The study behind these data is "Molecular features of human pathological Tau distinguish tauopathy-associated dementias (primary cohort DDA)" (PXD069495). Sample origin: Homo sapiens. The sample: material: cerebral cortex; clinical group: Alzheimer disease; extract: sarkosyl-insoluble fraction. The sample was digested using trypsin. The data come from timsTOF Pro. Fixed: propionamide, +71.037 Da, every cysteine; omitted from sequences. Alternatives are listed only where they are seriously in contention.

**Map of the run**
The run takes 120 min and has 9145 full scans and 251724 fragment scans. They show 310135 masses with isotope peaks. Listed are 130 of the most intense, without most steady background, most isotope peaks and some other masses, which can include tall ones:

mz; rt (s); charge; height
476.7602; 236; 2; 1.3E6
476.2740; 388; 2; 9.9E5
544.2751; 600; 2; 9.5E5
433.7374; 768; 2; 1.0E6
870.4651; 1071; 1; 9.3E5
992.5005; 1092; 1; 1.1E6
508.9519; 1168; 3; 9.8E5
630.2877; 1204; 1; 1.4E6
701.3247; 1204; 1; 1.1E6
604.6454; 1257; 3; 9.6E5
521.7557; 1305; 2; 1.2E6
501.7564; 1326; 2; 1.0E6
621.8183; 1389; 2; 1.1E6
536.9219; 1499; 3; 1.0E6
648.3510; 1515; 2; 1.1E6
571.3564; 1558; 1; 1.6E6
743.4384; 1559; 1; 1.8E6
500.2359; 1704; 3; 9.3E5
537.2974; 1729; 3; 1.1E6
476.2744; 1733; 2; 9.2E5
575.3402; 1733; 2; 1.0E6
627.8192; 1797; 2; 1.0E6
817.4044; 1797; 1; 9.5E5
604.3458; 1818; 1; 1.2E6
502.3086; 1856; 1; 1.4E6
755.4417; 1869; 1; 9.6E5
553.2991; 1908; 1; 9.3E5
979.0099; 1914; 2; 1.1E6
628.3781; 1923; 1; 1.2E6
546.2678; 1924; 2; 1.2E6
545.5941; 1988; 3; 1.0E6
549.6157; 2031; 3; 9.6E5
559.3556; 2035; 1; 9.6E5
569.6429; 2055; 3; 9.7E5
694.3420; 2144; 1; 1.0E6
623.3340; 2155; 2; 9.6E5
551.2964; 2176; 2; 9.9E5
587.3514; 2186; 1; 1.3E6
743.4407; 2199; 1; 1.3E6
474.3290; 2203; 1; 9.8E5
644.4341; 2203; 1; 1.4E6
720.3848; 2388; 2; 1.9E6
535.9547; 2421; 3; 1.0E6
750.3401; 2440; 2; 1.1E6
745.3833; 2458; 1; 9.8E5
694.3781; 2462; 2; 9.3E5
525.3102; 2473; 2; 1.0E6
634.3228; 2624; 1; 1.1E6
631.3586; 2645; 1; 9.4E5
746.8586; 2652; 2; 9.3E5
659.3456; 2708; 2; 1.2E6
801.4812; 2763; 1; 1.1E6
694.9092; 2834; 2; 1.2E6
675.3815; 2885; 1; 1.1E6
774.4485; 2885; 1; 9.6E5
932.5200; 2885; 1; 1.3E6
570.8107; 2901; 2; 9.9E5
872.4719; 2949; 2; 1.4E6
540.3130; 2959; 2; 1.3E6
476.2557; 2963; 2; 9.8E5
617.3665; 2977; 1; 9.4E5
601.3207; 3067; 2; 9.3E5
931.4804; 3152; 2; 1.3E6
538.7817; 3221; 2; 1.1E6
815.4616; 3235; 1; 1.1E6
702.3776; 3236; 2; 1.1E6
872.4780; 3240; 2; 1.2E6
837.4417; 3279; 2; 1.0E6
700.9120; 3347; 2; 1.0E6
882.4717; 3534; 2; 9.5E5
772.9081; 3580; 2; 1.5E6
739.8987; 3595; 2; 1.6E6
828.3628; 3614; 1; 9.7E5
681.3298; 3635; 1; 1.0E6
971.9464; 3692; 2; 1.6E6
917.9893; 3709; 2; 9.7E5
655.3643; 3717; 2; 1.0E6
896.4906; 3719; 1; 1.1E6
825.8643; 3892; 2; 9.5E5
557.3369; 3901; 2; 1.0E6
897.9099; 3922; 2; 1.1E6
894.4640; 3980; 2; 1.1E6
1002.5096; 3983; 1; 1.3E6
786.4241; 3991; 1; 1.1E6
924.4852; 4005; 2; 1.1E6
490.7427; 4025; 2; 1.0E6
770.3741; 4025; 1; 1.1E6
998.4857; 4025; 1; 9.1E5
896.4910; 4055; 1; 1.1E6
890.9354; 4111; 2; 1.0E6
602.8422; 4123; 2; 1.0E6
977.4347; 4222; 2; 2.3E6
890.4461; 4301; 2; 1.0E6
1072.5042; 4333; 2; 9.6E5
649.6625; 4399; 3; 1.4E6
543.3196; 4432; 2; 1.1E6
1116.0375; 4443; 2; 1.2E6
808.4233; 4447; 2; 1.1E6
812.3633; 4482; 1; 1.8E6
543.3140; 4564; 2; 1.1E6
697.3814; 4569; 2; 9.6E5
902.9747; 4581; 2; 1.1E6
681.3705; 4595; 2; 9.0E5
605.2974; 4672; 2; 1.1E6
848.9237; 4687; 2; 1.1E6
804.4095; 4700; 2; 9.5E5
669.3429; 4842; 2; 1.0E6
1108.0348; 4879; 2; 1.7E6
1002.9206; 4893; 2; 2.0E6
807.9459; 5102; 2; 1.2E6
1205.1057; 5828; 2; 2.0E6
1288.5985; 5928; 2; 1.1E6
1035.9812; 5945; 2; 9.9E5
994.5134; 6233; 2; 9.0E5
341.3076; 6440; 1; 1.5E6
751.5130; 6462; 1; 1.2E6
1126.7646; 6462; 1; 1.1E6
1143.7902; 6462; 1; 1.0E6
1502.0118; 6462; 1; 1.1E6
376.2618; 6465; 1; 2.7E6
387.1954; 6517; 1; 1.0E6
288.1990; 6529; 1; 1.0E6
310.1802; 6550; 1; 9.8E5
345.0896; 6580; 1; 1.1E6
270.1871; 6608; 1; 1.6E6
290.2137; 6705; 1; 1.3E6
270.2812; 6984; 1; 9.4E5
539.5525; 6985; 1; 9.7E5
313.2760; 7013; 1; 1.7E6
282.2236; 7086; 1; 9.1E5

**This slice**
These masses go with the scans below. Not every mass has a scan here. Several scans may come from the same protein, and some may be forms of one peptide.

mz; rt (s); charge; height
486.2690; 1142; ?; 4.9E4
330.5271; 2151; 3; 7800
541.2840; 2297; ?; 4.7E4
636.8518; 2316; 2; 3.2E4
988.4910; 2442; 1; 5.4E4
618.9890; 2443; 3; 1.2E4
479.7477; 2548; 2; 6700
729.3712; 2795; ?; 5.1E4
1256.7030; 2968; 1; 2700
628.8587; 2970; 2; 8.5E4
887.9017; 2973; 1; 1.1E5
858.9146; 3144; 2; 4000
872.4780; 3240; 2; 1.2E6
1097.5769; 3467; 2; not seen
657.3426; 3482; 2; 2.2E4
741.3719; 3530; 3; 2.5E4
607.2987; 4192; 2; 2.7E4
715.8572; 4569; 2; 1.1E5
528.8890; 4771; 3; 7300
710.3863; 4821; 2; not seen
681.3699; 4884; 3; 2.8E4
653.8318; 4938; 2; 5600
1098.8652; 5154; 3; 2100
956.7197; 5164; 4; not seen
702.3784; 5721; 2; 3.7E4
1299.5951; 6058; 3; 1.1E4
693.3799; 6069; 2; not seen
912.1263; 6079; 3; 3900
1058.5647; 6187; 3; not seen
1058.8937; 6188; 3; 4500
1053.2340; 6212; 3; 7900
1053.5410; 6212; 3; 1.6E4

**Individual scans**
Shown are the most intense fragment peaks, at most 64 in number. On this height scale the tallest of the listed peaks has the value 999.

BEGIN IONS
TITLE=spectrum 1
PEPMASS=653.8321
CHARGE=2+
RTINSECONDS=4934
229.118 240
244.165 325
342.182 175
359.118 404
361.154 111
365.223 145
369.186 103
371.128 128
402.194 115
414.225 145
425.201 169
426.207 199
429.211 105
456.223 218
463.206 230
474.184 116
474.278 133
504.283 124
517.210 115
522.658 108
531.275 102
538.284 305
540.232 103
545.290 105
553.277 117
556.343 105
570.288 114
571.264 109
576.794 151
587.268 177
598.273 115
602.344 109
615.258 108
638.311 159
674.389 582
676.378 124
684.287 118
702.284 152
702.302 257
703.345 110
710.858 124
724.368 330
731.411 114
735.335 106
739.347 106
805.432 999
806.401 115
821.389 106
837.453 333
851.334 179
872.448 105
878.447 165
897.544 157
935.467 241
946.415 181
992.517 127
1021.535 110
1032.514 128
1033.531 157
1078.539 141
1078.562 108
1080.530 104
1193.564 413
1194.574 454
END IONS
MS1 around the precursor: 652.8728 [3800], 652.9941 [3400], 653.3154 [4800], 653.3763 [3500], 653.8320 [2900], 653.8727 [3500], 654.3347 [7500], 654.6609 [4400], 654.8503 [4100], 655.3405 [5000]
Proposed peptides: {"IDSWMSIMVPK": "99%"}
Source protein: Glia-derived nexin (SERPINE2, P07093)
What each peak is: 244.165 = y2; 474.278 = y4; 674.389 = y6; 805.432 = y7; 1078.539 = y9; 1193.564 = y10; 229.118 = b2; 615.258 = b5-H2O; 702.284 = b6-H2O; 946.415 = b8-H2O; 463.206 = internal-MSIM; 1194.574 = y10 13C

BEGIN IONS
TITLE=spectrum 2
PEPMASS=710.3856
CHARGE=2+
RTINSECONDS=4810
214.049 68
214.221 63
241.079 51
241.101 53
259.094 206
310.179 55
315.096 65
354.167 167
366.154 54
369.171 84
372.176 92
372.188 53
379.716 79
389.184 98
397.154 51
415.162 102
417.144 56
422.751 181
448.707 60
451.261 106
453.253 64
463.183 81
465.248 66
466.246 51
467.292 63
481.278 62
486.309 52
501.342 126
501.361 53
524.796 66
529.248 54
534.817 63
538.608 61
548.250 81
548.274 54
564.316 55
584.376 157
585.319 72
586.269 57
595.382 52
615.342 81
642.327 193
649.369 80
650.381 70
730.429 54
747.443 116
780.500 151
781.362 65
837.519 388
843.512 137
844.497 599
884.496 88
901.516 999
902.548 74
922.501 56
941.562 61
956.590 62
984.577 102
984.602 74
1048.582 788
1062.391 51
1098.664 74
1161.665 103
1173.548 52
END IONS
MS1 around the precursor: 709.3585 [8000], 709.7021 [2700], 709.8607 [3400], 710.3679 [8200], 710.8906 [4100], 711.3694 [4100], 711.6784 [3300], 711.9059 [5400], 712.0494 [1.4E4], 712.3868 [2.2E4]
Proposed peptides: {"EEIFGPVM(+15.99)QILK": "99%"}
Source protein: Aldehyde dehydrogenase, mitochondrial (ALDH2, P05091)
What each peak is: 501.342 = y4; 747.443 = y6; 844.497 = y7; 422.751 = y7++; 901.516 = y8; 451.261 = y8++; 1048.582 = y9; 524.796 = y9++; 1161.665 = y10; 259.094 = b2; 372.176 = b3; 584.376 = y5-CH4SO; 780.500 = y7-CH4SO; 837.519 = y8-CH4SO; 884.496 = y8-NH3; 241.079 = b2-H2O; 354.167 = b3-H2O; 389.184 = internal-M(+15.99)QI

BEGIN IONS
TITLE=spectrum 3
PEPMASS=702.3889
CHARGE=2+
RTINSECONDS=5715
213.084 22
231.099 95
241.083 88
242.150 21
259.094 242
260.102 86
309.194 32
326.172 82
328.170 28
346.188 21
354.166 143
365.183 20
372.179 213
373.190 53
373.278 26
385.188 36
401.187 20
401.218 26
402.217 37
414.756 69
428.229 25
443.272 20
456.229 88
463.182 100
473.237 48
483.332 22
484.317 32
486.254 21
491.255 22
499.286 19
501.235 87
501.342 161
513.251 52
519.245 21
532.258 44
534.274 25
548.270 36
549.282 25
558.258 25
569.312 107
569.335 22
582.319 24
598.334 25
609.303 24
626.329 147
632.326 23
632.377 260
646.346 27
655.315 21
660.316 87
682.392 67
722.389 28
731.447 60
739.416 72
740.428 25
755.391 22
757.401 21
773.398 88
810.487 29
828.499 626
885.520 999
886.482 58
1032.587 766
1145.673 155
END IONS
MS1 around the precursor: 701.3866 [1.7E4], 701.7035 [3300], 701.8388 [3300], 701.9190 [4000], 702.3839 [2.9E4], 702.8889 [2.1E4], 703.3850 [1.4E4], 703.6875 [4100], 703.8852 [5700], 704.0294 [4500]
Relative to scan 2, this peptide measures about 15.99 Da lighter. Shared peaks include scan 2's b2, b3 and y4. Moved by the same mass, divided by the ion's charge: scan 2's y6 to 731.447, y7 to 828.499, y7++ to 414.756, y8 to 885.520, y8++ to 443.272.
Proposed peptides: {"EEIFGPVMQILK": "99%"}
Source protein: Aldehyde dehydrogenase, mitochondrial (ALDH2, P05091)
What each peak is: 373.278 = y3; 501.342 = y4; 632.377 = y5; 731.447 = y6; 828.499 = y7; 414.756 = y7++; 885.520 = y8; 443.272 = y8++; 1032.587 = y9; 1145.673 = y10; 259.094 = b2; 372.179 = b3; 519.245 = b4; 484.317 = y4-NH3; 241.083 = b2-H2O; 354.166 = b3-H2O; 501.235 = b4-H2O; 558.258 = b5-H2O; 655.315 = b6-H2O; 231.099 = a2; 242.150 = internal-QI; 328.170 = internal-PVM; 373.190 = internal-MQI; 385.188 = internal-GPVM; 401.218 = internal-FGPV; 456.229 = internal-PVMQ; 569.312 = internal-PVMQI; 682.392 = internal-PVMQIL

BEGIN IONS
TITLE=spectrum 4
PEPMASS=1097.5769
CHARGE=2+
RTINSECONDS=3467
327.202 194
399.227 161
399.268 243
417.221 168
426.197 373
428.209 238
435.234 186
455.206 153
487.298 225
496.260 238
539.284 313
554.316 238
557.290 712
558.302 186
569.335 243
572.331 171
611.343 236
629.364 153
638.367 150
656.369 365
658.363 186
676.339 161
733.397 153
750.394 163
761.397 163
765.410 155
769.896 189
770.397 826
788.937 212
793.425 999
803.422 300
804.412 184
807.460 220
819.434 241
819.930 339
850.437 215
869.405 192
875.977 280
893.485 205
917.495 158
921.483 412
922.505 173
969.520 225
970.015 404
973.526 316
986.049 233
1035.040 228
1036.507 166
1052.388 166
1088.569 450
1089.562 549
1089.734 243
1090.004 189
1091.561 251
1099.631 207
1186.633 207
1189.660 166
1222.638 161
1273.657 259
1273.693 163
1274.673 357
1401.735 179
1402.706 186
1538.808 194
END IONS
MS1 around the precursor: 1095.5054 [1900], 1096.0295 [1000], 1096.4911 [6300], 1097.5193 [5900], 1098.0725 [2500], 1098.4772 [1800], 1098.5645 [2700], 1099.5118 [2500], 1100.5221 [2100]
Proposed peptides: {"AGESVLVHGASGGVGLAACQIAR": "90%"}
Source protein: Quinone oxidoreductase (CRYZ, Q08257)
What each peak is: 487.298 = y4; 803.422 = y7; 973.526 = y9; 1186.633 = y12; 1273.657 = y13; 1401.735 = y15; 1538.808 = y16; 769.896 = y16++; 819.434 = y17++; 875.977 = y18++; 557.290 = b6; 656.369 = b7; 793.425 = b8; 850.437 = b9; 921.483 = b10; 761.397 = y16-NH3++; 426.197 = b5-H2O; 539.284 = b6-H2O; 893.485 = a10; 1088.569 = p-H2O++; 327.202 = internal-GVGL; 819.930 = y17++ 13C

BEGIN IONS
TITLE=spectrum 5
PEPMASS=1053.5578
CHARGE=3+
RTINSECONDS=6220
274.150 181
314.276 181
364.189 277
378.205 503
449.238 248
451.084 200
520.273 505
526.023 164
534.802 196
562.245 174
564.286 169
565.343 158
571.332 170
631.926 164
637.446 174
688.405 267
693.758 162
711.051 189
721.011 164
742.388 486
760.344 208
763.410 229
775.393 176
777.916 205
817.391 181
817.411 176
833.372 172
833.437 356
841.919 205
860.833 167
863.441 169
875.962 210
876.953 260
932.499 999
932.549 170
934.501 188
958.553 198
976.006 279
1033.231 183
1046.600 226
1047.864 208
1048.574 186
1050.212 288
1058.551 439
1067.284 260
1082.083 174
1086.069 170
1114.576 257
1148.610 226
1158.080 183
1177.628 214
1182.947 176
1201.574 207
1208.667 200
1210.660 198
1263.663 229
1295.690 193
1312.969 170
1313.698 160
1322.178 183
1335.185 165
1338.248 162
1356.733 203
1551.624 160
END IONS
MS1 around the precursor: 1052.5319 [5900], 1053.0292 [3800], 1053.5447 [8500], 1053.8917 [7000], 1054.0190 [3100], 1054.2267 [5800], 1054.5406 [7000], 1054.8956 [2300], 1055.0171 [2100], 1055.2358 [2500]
Proposed peptides: {"TYLAALETLDN(+0.98)GKPYVISYLVDLDMVLK": "80%", "something unlisted": "20%"}
Source protein: Aldehyde dehydrogenase, mitochondrial (ALDH2, P05091), if the peptide is right
What each peak is: 833.437 = y7; 932.499 = y8; 1208.667 = y10; 1295.690 = y11; 1148.610 = y20++; 1263.663 = y22++; 378.205 = b3; 449.238 = b4; 520.273 = b5; 863.441 = b8; 875.962 = b16++; 976.006 = b18++; 1335.185 = b24++; 817.411 = b15-H2O++; 1047.864 = p-NH3+++; 364.189 = internal-ISY

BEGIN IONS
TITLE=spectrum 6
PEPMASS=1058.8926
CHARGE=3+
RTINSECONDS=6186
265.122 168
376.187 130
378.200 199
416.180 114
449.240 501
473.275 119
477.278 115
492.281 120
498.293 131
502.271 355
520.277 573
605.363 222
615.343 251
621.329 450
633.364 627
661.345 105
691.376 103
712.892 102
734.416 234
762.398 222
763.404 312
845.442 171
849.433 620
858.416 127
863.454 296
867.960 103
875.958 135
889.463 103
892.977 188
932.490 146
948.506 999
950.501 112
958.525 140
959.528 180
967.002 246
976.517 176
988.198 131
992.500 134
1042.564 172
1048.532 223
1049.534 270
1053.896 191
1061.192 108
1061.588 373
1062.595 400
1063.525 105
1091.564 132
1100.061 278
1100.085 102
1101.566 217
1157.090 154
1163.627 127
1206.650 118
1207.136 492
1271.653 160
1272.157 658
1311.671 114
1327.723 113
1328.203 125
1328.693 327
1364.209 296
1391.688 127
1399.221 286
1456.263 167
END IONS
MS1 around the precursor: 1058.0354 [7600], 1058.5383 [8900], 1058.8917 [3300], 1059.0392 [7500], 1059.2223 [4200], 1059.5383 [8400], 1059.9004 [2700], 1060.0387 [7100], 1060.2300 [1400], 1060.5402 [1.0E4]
Proposed peptides: {"TYLAALETLDN(+0.98)GKPYVISYLVDLDM(+15.99)VLK": "70%", "something unlisted": "30%"}
Source protein: Aldehyde dehydrogenase, mitochondrial (ALDH2, P05091), if the peptide is right
What each peak is: 621.329 = y5; 734.416 = y6; 849.433 = y7; 948.506 = y8; 1061.588 = y9; 1311.671 = y11; 712.892 = y12++; 1042.564 = y18++; 1100.061 = y19++; 1207.136 = y21++; 1271.653 = y22++; 1328.203 = y23++; 1399.221 = y25++; 265.122 = b2; 378.200 = b3; 449.240 = b4; 520.277 = b5; 633.364 = b6; 762.398 = b7; 863.454 = b8; 976.517 = b9; 1091.564 = b10; 1391.688 = b13; 875.958 = b16++; 932.490 = b17++; 1163.627 = b21++; 1206.650 = y10-H2O; 502.271 = b5-H2O; 615.343 = b6-H2O; 845.442 = b8-H2O; 958.525 = b9-H2O; 967.002 = b18-H2O++; 1048.532 = b19-H2O++; 492.281 = a5; 605.363 = a6; 416.180 = internal-DN(+0.98)GK; 473.275 = internal-PYVI; 1062.595 = y9 13C; 1328.693 = y23++ 13C

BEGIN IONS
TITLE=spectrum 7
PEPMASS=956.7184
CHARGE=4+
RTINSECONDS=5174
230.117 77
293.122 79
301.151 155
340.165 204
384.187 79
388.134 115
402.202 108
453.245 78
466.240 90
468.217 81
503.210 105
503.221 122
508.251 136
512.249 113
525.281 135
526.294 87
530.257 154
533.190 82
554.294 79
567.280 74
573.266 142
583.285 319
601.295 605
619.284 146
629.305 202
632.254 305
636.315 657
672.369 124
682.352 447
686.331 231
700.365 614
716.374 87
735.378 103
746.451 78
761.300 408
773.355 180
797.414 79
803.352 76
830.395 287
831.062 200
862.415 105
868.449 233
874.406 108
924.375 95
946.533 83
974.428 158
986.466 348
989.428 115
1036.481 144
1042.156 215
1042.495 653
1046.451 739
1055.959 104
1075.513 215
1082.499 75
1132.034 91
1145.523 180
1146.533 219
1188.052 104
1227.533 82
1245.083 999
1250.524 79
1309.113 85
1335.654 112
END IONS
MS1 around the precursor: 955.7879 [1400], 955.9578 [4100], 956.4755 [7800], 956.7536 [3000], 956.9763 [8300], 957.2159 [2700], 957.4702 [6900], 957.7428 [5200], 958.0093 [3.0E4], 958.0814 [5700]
Proposed peptides: {"SAAATQAVPAPNQQPEVFCNQIFINNEWHDAVSR": "90%"}
Source protein: Aldehyde dehydrogenase, mitochondrial (ALDH2, P05091)
What each peak is: 1227.533 = y10; 1082.499 = y17++; 1132.034 = y18++; 1245.083 = y20++; 830.395 = y20+++; 1309.113 = y21++; 1042.156 = y26+++; 230.117 = b3; 301.151 = b4; 402.202 = b5; 530.257 = b6; 601.295 = b7; 700.365 = b8; 797.414 = b9; 868.449 = b10; 1335.654 = b14; 1188.052 = y19-NH3++; 384.187 = b5-H2O; 512.249 = b6-H2O; 583.285 = b7-H2O; 682.352 = b8-H2O; 672.369 = a8; 468.217 = internal-PNQQ; 508.251 = internal-PAPNQ; 1042.495 = y26+++ 13C

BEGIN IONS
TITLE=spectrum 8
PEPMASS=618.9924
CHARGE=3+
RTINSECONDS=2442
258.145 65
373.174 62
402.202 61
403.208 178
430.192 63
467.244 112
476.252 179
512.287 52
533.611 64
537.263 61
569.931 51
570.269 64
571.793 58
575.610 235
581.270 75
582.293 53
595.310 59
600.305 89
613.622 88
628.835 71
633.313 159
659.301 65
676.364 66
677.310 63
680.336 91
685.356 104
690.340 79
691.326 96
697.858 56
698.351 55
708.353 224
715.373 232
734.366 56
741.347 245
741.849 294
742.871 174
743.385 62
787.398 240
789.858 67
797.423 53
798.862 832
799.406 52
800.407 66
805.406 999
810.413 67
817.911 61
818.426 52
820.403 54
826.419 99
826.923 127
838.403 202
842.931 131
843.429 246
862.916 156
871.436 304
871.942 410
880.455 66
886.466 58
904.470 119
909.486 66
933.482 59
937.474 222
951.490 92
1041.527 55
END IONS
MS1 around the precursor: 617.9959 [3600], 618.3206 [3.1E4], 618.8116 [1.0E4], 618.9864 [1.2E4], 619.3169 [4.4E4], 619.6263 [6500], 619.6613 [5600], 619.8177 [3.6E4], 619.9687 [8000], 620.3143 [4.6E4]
Proposed peptides: {"ITRSENLHVS(+79.97)HILQK": "95%"}
Source protein: a variant or close relative of Glia-derived nexin (SERPINE2, P07093)
What each peak is: 805.406 = y6; 403.208 = y6++; 904.470 = y7; 1041.527 = y8; 742.871 = y12++; 871.436 = y14++; 951.490 = b8; 476.252 = b8++; 734.366 = b12++; 258.145 = y2-NH3; 787.398 = y6-H2O; 886.466 = y7-H2O; 690.340 = y11-H2O++; 862.916 = y14-NH3++; 797.423 = b7-NH3; 933.482 = b8-H2O; 467.244 = b8-H2O++; 628.835 = b11-H3PO4++; 871.942 = y14++ 13C

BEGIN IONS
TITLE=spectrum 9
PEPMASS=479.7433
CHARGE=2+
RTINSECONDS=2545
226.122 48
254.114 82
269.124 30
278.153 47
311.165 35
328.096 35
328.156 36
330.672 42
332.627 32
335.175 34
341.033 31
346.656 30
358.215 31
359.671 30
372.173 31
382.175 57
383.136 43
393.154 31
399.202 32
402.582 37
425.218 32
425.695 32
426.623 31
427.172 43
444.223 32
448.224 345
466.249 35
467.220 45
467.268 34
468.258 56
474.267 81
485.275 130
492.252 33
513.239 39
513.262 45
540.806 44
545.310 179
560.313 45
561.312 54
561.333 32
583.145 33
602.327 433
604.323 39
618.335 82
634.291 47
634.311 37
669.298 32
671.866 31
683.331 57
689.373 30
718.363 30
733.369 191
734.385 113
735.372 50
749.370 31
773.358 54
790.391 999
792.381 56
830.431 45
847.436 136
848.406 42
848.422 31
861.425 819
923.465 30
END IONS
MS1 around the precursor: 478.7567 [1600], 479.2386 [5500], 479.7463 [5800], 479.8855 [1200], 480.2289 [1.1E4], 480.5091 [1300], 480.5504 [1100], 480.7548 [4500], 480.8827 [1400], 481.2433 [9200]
Proposed peptides: {"PAGMGAGLER": "99%"}
Source protein: Heterogeneous nuclear ribonucleoprotein M (HNRNPM, P52272)
What each peak is: 474.267 = y4; 545.310 = y5; 602.327 = y6; 733.369 = y7; 790.391 = y8; 861.425 = y9; 226.122 = b3; 773.358 = y8-NH3

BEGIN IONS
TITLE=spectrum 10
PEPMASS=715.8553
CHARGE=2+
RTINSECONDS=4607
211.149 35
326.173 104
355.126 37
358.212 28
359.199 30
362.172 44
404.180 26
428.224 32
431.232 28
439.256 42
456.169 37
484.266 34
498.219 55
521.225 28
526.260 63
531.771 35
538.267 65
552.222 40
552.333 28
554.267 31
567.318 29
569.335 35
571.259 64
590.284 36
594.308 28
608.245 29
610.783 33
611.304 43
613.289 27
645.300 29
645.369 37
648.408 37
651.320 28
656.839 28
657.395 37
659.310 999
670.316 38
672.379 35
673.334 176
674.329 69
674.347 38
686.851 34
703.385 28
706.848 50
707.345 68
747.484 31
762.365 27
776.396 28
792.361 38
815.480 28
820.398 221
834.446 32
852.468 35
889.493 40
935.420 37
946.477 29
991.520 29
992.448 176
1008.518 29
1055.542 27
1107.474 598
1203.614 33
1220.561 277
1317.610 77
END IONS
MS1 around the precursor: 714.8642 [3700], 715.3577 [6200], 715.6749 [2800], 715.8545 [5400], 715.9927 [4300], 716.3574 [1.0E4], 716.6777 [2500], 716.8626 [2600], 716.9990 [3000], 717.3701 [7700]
Proposed peptides: {"IPIDGDFFSYTR": "99%"}
Source protein: Aldehyde dehydrogenase, mitochondrial (ALDH2, P05091)
What each peak is: 526.260 = y4; 673.334 = y5; 820.398 = y6; 935.420 = y7; 992.448 = y8; 1107.474 = y9; 1220.561 = y10; 610.783 = y10++; 1317.610 = y11; 659.310 = y11++; 439.256 = b4; 611.304 = b6; 706.848 = p-H2O++; 707.345 = p-NH3++; 326.173 = internal-PID; 498.219 = internal-PIDGD

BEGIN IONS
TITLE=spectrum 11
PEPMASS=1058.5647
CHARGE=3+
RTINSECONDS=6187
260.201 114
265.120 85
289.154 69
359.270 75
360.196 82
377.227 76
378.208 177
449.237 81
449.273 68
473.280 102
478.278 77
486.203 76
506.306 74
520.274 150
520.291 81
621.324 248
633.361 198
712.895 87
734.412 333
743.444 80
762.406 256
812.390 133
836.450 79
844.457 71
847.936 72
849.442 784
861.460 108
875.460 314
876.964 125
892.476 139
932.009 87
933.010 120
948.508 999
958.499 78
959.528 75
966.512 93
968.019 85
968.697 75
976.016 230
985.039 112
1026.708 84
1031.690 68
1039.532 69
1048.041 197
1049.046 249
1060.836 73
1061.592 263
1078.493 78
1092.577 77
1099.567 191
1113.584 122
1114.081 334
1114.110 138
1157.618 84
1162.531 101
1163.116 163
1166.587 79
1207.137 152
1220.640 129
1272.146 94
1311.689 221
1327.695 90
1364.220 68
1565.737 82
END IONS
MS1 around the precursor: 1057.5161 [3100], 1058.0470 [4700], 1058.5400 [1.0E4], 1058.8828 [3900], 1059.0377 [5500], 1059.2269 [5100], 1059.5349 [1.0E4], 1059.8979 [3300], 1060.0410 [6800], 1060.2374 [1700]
Proposed peptides: {"TYLAALETLDNGKPYVISYLVDLDM(+15.99)VLK": "99%"}
Source protein: Aldehyde dehydrogenase, mitochondrial (ALDH2, P05091)
What each peak is: 260.201 = y2; 359.270 = y3; 506.306 = y4; 621.324 = y5; 734.412 = y6; 849.442 = y7; 948.508 = y8; 1061.592 = y9; 1311.689 = y11; 712.895 = y12++; 892.476 = y15++; 985.039 = y17++; 1099.567 = y19++; 1327.695 = y23++; 265.120 = b2; 378.208 = b3; 449.237 = b4; 520.274 = b5; 633.361 = b6; 762.406 = b7; 875.460 = b16++; 932.009 = b17++; 1113.584 = b20++; 1163.116 = b21++; 1220.640 = b22++; 976.016 = y17-H2O++; 360.196 = b3-H2O; 966.512 = b18-H2O++; 1048.041 = b19-H2O++

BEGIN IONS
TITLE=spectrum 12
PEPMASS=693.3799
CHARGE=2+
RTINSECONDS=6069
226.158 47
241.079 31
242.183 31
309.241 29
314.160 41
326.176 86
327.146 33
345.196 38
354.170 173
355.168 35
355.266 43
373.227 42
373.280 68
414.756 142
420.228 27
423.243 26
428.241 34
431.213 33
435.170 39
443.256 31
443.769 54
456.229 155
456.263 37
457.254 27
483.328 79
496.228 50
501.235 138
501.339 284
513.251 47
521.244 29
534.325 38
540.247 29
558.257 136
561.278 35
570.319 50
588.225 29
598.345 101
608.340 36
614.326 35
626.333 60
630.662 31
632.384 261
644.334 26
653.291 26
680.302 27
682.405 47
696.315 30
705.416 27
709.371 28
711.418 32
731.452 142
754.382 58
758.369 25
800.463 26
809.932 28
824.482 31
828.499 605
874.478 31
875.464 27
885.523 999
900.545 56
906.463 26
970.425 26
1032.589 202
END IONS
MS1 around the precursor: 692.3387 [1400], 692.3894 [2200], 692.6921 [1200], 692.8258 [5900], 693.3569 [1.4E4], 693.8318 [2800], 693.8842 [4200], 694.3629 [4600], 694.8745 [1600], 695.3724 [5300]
Against scan 3, the neutral mass is about 18.02 Da lighter. The peaks in common include that scan's y3, y4, y5, y6, y7, y7++, y8 and y9. Moved by the same mass: scan 3's b2 to 241.079, b3 to 354.170, b4 to 501.235.
Proposed peptides: {"(-18.01)-EEIFGPVMQILK": "75%", "something unlisted": "25%"}
Source protein: Aldehyde dehydrogenase, mitochondrial (ALDH2, P05091), if the peptide is right
What each peak is: 373.280 = y3; 501.339 = y4; 632.384 = y5; 731.452 = y6; 828.499 = y7; 414.756 = y7++; 885.523 = y8; 1032.589 = y9; 241.079 = b2; 354.170 = b3; 501.235 = b4; 558.257 = b5; 754.382 = b7; 483.328 = y4-H2O; 540.247 = b5-H2O; 326.176 = a3; 456.229 = internal-PVMQ

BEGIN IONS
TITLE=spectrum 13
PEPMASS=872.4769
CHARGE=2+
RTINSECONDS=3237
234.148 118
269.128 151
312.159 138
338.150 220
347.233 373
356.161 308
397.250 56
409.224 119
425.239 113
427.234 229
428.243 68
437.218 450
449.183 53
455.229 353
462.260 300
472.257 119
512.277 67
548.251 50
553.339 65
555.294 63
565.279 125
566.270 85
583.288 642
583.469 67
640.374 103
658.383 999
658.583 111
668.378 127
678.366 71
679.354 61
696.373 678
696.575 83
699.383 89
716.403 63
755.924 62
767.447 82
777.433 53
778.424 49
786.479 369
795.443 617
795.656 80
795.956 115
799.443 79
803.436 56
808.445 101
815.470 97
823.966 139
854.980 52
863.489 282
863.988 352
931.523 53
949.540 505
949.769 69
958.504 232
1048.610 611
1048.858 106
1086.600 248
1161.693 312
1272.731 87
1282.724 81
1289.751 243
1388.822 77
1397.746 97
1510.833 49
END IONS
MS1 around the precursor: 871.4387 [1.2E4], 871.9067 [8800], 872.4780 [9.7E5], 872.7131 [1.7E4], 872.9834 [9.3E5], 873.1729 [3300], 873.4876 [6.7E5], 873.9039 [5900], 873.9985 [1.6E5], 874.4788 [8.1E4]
Proposed peptides: unassigned

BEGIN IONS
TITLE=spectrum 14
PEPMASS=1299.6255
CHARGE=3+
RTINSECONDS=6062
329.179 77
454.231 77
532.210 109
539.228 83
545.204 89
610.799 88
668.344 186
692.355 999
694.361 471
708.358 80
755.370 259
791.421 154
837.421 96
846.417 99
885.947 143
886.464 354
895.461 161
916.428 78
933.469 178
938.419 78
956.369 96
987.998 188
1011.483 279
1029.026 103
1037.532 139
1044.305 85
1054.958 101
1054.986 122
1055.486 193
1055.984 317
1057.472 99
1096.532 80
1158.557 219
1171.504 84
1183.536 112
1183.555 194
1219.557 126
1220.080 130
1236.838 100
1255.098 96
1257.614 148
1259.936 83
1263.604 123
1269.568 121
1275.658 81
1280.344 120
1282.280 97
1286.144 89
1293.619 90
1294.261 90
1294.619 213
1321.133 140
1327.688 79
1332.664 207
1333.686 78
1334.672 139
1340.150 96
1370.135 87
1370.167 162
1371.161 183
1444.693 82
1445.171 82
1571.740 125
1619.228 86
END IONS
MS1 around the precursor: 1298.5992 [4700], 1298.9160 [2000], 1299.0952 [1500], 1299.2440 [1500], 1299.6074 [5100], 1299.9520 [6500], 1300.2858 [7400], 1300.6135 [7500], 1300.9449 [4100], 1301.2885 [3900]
Proposed peptides: {"DLDKANYLSQALQAGTVWVNCYDVFGAQSPFGGYK": "90%"}
Source protein: Aldehyde dehydrogenase, mitochondrial (ALDH2, P05091)
What each peak is: 668.344 = y6; 755.370 = y7; 1011.483 = y10; 1158.557 = y11; 1257.614 = y12; 1054.986 = y18++; 1183.555 = y21++; 933.469 = b8; 1332.664 = b12; 987.998 = b18++; 1037.532 = b19++; 1370.167 = b24++; 1571.740 = b28++; 454.231 = b4-H2O; 916.428 = b8-NH3; 885.947 = b17-H2O++; 886.464 = b17-NH3++; 1029.026 = b19-NH3++; 1293.619 = p-H2O+++; 329.179 = internal-LSQ; 1055.486 = y18++ 13C; 1055.984 = y18++ 13C2

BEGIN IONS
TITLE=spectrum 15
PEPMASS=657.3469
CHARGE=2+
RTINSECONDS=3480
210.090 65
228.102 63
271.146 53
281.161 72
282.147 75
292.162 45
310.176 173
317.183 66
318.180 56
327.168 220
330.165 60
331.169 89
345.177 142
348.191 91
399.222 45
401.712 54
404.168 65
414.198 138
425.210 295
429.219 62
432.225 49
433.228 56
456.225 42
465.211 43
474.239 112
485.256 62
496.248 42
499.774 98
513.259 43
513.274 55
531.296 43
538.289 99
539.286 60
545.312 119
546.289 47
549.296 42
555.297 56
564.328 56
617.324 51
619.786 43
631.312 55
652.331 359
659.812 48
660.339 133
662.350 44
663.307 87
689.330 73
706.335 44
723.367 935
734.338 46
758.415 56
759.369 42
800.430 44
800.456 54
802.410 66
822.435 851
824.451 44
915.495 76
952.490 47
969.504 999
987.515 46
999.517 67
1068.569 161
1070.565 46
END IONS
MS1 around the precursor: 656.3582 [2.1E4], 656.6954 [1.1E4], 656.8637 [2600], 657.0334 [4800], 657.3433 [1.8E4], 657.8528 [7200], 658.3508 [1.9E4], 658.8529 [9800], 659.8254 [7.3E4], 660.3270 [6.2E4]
Proposed peptides: {"GSTVFVANLDYK": "99%"}
Source protein: Heterogeneous nuclear ribonucleoprotein M (HNRNPM, P52272)
What each peak is: 310.176 = y2; 538.289 = y4; 652.331 = y5; 723.367 = y6; 822.435 = y7; 969.504 = y8; 485.256 = y8++; 1068.569 = y9; 345.177 = b4; 662.350 = b7; 706.335 = y6-NH3; 327.168 = b4-H2O; 474.239 = b5-H2O; 759.369 = b8-NH3; 317.183 = a4; 318.180 = internal-FVA; 348.191 = internal-TVF; 414.198 = internal-ANLD; 432.225 = internal-FVAN

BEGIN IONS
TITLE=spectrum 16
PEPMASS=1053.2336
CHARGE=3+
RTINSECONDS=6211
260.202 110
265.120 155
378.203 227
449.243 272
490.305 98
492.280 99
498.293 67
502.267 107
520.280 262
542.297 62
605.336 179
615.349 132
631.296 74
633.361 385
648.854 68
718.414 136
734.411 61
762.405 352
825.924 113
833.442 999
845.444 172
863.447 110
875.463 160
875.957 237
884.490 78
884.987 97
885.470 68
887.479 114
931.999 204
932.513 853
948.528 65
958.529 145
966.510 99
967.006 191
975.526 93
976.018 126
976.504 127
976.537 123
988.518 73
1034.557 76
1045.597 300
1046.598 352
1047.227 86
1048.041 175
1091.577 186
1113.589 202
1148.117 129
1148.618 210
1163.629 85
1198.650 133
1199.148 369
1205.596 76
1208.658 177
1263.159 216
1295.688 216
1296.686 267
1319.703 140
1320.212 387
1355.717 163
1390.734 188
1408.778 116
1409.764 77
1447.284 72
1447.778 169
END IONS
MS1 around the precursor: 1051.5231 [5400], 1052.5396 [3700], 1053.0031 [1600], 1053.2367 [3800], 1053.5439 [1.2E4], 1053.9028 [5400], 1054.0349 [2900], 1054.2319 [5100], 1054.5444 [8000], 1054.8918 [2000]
Compared with scan 11, the neutral mass is about 15.99 Da lighter. The peaks in common include scan 11's b4, b5, b6, b7, b16++, b17++, b20++ and y2. Shifted by that mass: scan 11's y4 to 490.305, y5 to 605.336, y6 to 718.414, y7 to 833.442, y8 to 932.513.
Proposed peptides: {"TYLAALETLDNGKPYVISYLVDLDMVLK": "99%"}
Source protein: Aldehyde dehydrogenase, mitochondrial (ALDH2, P05091)
What each peak is: 260.202 = y2; 490.305 = y4; 605.336 = y5; 718.414 = y6; 833.442 = y7; 932.513 = y8; 1045.597 = y9; 1208.658 = y10; 1295.688 = y11; 1408.778 = y12; 884.490 = y15++; 948.528 = y16++; 1148.117 = y20++; 1198.650 = y21++; 1263.159 = y22++; 1319.703 = y23++; 1447.284 = y26++; 265.120 = b2; 378.203 = b3; 449.243 = b4; 520.280 = b5; 633.361 = b6; 762.405 = b7; 863.447 = b8; 976.537 = b9; 1091.577 = b10; 1205.596 = b11; 1390.734 = b13; 825.924 = b15++; 875.463 = b16++; 931.999 = b17++; 975.526 = b18++; 1113.589 = b20++; 875.957 = y15-NH3++; 502.267 = b5-H2O; 615.349 = b6-H2O; 845.444 = b8-H2O; 958.529 = b9-H2O; 966.510 = b18-H2O++; 967.006 = b18-NH3++; 1048.041 = b19-H2O++; 492.280 = a5; 734.411 = a7; 1047.227 = p-H2O+++; 884.987 = y15++ 13C; 1046.598 = y9 13C; 1148.618 = y20++ 13C; 1199.148 = y21++ 13C; 1296.686 = y11 13C; 1320.212 = y23++ 13C; 1447.778 = y26++ 13C

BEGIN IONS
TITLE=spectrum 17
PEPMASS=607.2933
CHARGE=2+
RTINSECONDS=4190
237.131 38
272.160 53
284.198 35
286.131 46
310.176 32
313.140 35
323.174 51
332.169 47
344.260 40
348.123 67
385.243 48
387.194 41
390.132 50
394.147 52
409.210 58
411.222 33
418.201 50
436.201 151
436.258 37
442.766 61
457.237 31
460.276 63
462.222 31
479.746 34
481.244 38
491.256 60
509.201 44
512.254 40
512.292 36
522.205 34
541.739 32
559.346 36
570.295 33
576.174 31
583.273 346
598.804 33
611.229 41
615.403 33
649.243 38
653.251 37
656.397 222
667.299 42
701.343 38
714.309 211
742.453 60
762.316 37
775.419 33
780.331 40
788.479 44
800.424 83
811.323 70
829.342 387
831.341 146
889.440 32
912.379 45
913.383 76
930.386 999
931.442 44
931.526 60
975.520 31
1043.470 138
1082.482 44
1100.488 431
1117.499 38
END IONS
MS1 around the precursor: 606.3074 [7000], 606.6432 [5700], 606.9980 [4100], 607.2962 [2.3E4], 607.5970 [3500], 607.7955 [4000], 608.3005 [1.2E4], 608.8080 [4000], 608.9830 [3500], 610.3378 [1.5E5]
Proposed peptides: {"LGITDMFDSSK": "99%"}
Source protein: Glia-derived nexin (SERPINE2, P07093)
What each peak is: 436.201 = y4; 583.273 = y5; 714.309 = y6; 829.342 = y7; 930.386 = y8; 1043.470 = y9; 1100.488 = y10; 284.198 = b3; 385.243 = b4; 418.201 = y4-H2O; 811.323 = y7-H2O; 912.379 = y8-H2O; 1082.482 = y10-H2O; 541.739 = y10-H2O++; 272.160 = internal-GIT; 348.123 = internal-TDM

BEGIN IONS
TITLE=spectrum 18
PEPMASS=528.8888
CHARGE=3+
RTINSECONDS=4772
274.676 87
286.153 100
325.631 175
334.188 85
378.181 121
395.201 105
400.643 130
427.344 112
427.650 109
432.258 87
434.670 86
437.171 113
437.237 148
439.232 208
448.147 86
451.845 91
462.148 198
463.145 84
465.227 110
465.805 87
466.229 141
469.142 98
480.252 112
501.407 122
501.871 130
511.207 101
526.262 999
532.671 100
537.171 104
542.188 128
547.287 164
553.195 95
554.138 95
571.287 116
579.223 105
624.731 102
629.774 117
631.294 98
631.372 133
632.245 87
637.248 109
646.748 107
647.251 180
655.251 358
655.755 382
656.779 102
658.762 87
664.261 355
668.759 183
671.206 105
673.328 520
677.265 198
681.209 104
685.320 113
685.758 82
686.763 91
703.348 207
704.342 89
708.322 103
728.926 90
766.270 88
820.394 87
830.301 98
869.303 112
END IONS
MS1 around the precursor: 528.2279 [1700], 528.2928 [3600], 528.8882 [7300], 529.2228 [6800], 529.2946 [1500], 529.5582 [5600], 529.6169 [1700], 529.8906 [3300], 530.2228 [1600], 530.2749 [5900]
Compared with scan 10, the neutral mass is about 153.95 Da heavier. Shared peaks include that scan's y4, y5 and y6.
Proposed peptides: {"TIPIDGDFFSYTR with an iron(III) ion in place of three protons (+52.911 Da) (unlocalised)": "90%"}
Source protein: Aldehyde dehydrogenase, mitochondrial (ALDH2, P05091)
What each peak is: 439.232 = y3; 526.262 = y4; 673.328 = y5; 820.394 = y6; 637.248 = y10++; 685.758 = y11++; 677.265 = y11-NH3++

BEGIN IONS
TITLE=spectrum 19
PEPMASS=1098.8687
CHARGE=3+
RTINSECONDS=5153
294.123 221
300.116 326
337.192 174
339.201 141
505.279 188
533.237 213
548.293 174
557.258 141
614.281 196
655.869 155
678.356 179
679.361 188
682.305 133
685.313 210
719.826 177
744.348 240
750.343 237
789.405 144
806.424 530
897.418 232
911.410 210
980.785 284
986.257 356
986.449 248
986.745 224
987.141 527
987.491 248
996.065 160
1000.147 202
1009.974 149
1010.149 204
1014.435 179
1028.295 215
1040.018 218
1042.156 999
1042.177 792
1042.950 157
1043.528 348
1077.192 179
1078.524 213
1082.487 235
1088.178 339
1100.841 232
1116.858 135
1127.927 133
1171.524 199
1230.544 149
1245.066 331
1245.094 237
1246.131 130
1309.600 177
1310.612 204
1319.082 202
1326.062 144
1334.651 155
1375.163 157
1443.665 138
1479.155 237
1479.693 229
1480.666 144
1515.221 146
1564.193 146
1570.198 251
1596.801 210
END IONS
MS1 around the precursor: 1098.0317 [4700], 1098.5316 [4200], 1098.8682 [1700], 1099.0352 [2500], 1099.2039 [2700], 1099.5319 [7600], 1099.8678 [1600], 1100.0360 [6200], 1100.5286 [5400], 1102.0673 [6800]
Compared with scan 7, the neutral mass is about 529.26 Da lighter. Recurring here: that scan's y17++, y20++ and y26+++.
Proposed peptides: {"AVPAPNQQPEVFCNQIFINNEWHDAVSR": "55%", "something unlisted": "45%"}
Source protein: Aldehyde dehydrogenase, mitochondrial (ALDH2, P05091), if the peptide is right
What each peak is: 557.258 = y9++; 614.281 = y10++; 744.348 = y12++; 1082.487 = y17++; 1245.094 = y20++; 1042.156 = y26+++; 339.201 = b4; 678.356 = b7; 806.424 = b8

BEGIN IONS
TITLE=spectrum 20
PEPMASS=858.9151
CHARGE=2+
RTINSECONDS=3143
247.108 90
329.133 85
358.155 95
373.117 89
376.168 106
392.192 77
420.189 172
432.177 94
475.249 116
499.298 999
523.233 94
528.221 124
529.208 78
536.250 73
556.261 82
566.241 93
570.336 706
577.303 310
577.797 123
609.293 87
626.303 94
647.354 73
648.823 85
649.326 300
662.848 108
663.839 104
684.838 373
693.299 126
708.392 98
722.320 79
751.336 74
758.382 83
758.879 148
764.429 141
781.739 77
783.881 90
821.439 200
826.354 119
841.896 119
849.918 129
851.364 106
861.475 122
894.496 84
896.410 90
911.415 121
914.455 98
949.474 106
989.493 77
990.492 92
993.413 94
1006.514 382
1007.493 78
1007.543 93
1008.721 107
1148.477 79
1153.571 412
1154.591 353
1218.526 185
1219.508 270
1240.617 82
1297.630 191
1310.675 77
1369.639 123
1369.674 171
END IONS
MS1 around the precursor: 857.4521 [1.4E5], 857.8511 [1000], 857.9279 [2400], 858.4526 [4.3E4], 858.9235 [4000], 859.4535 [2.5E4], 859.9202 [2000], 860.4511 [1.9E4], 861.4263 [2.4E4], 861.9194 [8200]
Proposed peptides: {"GGSFAGSFGGAGGHAPGVAR": "99%"}
Source protein: Heterogeneous nuclear ribonucleoprotein M (HNRNPM, P52272)
What each peak is: 499.298 = y5; 570.336 = y6; 764.429 = y8; 821.439 = y9; 475.249 = y11++; 1006.514 = y12; 1153.571 = y13; 577.303 = y13++; 1240.617 = y14; 1297.630 = y15; 649.326 = y15++; 684.838 = y16++; 758.382 = y17++; 420.189 = b5; 1218.526 = b15; 989.493 = y12-NH3; 693.299 = b8-H2O; 392.192 = a5; 849.918 = p-H2O++; 758.879 = y17++ 13C; 990.492 = y12-NH3 13C

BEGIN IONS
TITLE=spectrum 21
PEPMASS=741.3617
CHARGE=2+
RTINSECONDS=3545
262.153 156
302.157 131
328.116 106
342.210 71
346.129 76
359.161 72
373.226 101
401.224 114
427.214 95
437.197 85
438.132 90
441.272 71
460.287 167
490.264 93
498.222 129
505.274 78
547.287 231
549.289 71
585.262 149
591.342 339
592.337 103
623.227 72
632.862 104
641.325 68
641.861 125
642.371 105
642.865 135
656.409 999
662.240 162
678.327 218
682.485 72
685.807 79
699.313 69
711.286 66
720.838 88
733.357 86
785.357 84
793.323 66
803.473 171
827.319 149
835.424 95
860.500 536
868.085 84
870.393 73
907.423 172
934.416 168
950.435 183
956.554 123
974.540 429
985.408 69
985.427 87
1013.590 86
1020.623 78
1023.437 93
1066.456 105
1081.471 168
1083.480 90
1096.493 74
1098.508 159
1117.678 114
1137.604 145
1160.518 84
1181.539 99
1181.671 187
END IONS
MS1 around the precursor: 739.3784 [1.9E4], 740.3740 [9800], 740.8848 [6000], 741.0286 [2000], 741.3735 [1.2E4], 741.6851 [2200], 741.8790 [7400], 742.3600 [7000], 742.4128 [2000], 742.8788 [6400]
Proposed peptides: {"MGLVMDRMGSVER picked at isotope +1": "80%", "something unlisted": "20%"}
Source protein: Heterogeneous nuclear ribonucleoprotein M (HNRNPM, P52272), if the peptide is right
What each peak is: 490.264 = y4; 547.287 = y5; 678.327 = y6; 302.157 = b3; 401.224 = b4; 373.226 = a4

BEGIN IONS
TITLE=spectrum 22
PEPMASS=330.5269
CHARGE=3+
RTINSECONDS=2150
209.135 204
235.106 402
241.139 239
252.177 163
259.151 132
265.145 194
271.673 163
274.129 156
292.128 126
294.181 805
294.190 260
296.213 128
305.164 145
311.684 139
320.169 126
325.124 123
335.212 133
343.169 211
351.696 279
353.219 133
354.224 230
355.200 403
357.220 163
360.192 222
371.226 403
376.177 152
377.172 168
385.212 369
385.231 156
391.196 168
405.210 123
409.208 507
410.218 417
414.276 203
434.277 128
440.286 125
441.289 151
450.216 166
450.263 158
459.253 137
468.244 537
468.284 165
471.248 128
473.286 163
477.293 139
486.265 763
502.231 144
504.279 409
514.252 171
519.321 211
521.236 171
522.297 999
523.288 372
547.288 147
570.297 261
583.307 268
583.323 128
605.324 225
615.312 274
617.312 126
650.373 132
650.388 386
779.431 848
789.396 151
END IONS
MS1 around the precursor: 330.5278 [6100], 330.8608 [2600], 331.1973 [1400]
Proposed peptides: {"LPEKLDFK": "95%"}
Source protein: Quinone oxidoreductase (CRYZ, Q08257)
What each peak is: 294.181 = y2; 409.208 = y3; 522.297 = y4; 650.388 = y5; 779.431 = y6; 468.284 = b4; 391.196 = y3-H2O; 504.279 = y4-H2O; 440.286 = a4; 355.200 = internal-PEK; 583.307 = internal-PEKLD

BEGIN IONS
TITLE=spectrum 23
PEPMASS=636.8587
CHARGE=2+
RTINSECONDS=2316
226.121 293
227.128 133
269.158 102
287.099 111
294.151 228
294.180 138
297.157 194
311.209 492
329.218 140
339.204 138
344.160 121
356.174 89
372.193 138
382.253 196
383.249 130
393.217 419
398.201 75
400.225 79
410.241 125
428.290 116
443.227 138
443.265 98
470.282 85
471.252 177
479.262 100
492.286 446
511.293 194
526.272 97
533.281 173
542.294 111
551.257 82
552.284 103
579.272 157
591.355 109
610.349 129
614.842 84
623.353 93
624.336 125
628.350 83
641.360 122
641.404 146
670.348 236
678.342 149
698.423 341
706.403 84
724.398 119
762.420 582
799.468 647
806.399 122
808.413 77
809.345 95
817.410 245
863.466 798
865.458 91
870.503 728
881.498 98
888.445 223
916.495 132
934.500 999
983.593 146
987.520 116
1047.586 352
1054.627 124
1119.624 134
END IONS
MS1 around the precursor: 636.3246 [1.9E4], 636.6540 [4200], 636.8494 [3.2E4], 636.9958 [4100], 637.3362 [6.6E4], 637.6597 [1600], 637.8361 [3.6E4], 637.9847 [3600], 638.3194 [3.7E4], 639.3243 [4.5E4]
Proposed peptides: {"GPALATGNVVVM(+15.99)K": "99%"}
Source protein: Aldehyde dehydrogenase, mitochondrial (ALDH2, P05091)
What each peak is: 294.151 = y2; 393.217 = y3; 492.286 = y4; 591.355 = y5; 762.420 = y7; 863.466 = y8; 934.500 = y9; 1047.586 = y10; 226.121 = b3; 339.204 = b4; 410.241 = b5; 511.293 = b6; 329.218 = y3-CH4SO; 428.290 = y4-CH4SO; 641.404 = y6-CH4SO; 698.423 = y7-CH4SO; 799.468 = y8-CH4SO; 870.503 = y9-CH4SO; 916.495 = y9-H2O; 983.593 = y10-CH4SO; 1054.627 = y11-CH4SO; 311.209 = a4

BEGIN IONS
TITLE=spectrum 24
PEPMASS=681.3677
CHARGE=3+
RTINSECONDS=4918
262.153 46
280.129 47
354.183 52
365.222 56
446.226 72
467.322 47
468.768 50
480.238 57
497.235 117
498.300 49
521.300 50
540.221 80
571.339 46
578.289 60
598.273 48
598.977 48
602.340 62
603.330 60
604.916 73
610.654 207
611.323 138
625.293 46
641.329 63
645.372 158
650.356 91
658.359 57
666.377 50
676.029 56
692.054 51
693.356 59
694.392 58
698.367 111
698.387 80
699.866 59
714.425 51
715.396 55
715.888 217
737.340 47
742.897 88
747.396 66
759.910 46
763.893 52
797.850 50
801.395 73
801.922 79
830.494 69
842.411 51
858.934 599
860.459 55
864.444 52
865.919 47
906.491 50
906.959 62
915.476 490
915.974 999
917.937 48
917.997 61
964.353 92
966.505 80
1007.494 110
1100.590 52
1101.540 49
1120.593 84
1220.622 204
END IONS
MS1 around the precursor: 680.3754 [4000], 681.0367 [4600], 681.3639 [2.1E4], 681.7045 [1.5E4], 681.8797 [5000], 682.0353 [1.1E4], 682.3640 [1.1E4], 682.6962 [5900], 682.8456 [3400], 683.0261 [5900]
Proposed peptides: unidentified

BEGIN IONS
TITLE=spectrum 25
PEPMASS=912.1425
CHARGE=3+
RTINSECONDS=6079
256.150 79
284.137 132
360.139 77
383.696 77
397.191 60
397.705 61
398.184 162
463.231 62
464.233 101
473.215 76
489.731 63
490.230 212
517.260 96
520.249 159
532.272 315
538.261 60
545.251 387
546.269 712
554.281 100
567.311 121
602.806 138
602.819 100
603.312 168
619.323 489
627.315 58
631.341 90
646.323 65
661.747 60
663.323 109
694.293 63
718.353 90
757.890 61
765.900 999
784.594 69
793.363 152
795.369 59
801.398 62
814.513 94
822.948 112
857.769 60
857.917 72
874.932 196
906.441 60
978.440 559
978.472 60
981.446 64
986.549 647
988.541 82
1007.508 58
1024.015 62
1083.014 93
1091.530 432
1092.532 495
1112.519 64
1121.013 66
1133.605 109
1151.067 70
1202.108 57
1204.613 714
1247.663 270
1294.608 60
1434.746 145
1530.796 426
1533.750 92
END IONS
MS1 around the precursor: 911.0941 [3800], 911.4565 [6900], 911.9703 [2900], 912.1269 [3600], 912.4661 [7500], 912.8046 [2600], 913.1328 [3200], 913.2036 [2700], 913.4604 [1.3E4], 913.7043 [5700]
Proposed peptides: {"HEPVGVCGQIIPWNFPLLMQAWK": "99%"}
Source protein: Aldehyde dehydrogenase, mitochondrial (ALDH2, P05091)
What each peak is: 663.323 = y5; 986.549 = y8; 1133.605 = y9; 567.311 = y9++; 1247.663 = y10; 1530.796 = y12; 765.900 = y12++; 463.231 = b4; 520.249 = b5; 619.323 = b6; 793.363 = b7; 397.191 = b7++; 978.440 = b9; 489.731 = b9++; 1091.530 = b10; 546.269 = b10++; 1204.613 = b11; 602.806 = b11++; 801.398 = b14++; 874.932 = b15++; 284.137 = internal-PW; 398.184 = internal-PWN; 473.215 = internal-CGQI; 545.251 = internal-PWNF; 603.312 = b11++ 13C; 1092.532 = b10 13C

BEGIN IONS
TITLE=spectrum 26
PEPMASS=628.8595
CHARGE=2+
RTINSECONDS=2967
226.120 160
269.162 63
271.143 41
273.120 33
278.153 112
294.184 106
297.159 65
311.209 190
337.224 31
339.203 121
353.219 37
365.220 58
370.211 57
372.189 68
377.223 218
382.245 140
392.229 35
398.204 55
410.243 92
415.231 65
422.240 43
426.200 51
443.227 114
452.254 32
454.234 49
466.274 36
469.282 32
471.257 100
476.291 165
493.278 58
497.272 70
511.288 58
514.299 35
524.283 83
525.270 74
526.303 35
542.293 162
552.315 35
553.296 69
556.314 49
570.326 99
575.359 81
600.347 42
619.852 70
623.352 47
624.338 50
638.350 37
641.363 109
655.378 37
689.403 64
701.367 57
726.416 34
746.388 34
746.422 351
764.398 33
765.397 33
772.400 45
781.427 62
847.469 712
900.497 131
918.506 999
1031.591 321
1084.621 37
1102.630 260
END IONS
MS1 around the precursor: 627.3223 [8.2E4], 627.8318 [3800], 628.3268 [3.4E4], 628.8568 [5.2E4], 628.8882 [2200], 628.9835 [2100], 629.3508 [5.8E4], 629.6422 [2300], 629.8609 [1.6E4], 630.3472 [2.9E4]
Against scan 23, the neutral mass is about 16.00 Da lighter. Shared peaks include scan 23's b3, b4, b5 and b6. Moved by the same mass: that scan's y2 to 278.153, y3 to 377.223, y4 to 476.291, y5 to 575.359, y7 to 746.422.
Proposed peptides: {"GPALATGNVVVMK": "99%"}
Source protein: Aldehyde dehydrogenase, mitochondrial (ALDH2, P05091)
What each peak is: 278.153 = y2; 377.223 = y3; 476.291 = y4; 575.359 = y5; 689.403 = y6; 746.422 = y7; 847.469 = y8; 918.506 = y9; 1031.591 = y10; 1102.630 = y11; 600.347 = y12++; 226.120 = b3; 339.203 = b4; 410.243 = b5; 511.288 = b6; 781.427 = b9; 415.231 = y8-H2O++; 900.497 = y9-H2O; 1084.621 = y11-H2O; 392.229 = b5-H2O; 493.278 = b6-H2O; 764.398 = b9-NH3; 311.209 = a4; 382.245 = a5; 619.852 = p-H2O++; 273.120 = internal-TGN; 353.219 = internal-PALA; 370.211 = internal-GNVV; 372.189 = internal-TGNV

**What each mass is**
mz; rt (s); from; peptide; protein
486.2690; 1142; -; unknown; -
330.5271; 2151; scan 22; LPEKLDFK; CRYZ
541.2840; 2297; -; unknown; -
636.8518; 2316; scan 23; GPALATGNVVVM(+15.99)K; ALDH2
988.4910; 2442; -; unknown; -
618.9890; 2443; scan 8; ITRSENLHVS(+79.97)HILQK; a variant or close relative of SERPINE2
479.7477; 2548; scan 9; PAGMGAGLER; HNRNPM
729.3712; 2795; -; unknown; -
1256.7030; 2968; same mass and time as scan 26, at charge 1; GPALATGNVVVMK; ALDH2
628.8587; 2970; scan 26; GPALATGNVVVMK; ALDH2
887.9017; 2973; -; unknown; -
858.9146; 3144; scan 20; GGSFAGSFGGAGGHAPGVAR; HNRNPM
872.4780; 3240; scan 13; unknown; -
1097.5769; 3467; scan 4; AGESVLVHGASGGVGLAACQIAR; CRYZ
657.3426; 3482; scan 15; GSTVFVANLDYK; HNRNPM
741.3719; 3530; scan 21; MGLVMDRMGSVER picked at isotope +1 (uncertain); HNRNPM, if the peptide is right
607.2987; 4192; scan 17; LGITDMFDSSK; SERPINE2
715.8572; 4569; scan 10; IPIDGDFFSYTR; ALDH2
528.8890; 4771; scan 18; TIPIDGDFFSYTR and an iron(III) ion in place of three protons (+52.911 Da), position not fixed by the fragments; ALDH2
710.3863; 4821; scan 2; EEIFGPVM(+15.99)QILK; ALDH2
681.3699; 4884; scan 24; unknown; -
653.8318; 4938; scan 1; IDSWMSIMVPK; SERPINE2
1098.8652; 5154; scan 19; AVPAPNQQPEVFCNQIFINNEWHDAVSR (uncertain); ALDH2, if the peptide is right
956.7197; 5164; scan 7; SAAATQAVPAPNQQPEVFCNQIFINNEWHDAVSR; ALDH2
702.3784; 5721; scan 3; EEIFGPVMQILK; ALDH2
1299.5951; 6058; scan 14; DLDKANYLSQALQAGTVWVNCYDVFGAQSPFGGYK; ALDH2
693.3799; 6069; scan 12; (-18.01)-EEIFGPVMQILK (uncertain); ALDH2, if the peptide is right
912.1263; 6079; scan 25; HEPVGVCGQIIPWNFPLLMQAWK; ALDH2
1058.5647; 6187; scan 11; TYLAALETLDNGKPYVISYLVDLDM(+15.99)VLK; ALDH2
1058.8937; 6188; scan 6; TYLAALETLDN(+0.98)GKPYVISYLVDLDM(+15.99)VLK (uncertain); ALDH2, if the peptide is right
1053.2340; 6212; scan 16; TYLAALETLDNGKPYVISYLVDLDMVLK; ALDH2
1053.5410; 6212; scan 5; TYLAALETLDN(+0.98)GKPYVISYLVDLDMVLK (uncertain); ALDH2, if the peptide is right

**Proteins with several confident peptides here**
- Scans 1, 8 and 17: 3 peptides of Glia-derived nexin (SERPINE2, P07093) or of its close relatives.
- Scans 2, 3, 7, 10, 11, 14, 16, 18, 23, 25 and 26: 8 peptides of Aldehyde dehydrogenase, mitochondrial (ALDH2, P05091). These scans cover residues 18-51, 117-144, 160-195, 197-209, 415-426 and 452-486 of its 517 residues. Scans 5, 6, 12 and 19 may belong here too.
- Scans 4 and 22: 2 peptides of Quinone oxidoreductase (CRYZ, Q08257). These scans cover residues 117-124 and 148-170 of its 329 residues.
- Scans 9, 15 and 20: 3 peptides of Heterogeneous nuclear ribonucleoprotein M (HNRNPM, P52272). These scans cover residues 203-214, 534-543 and 631-650 of its 730 residues. Scan 21 may belong here too.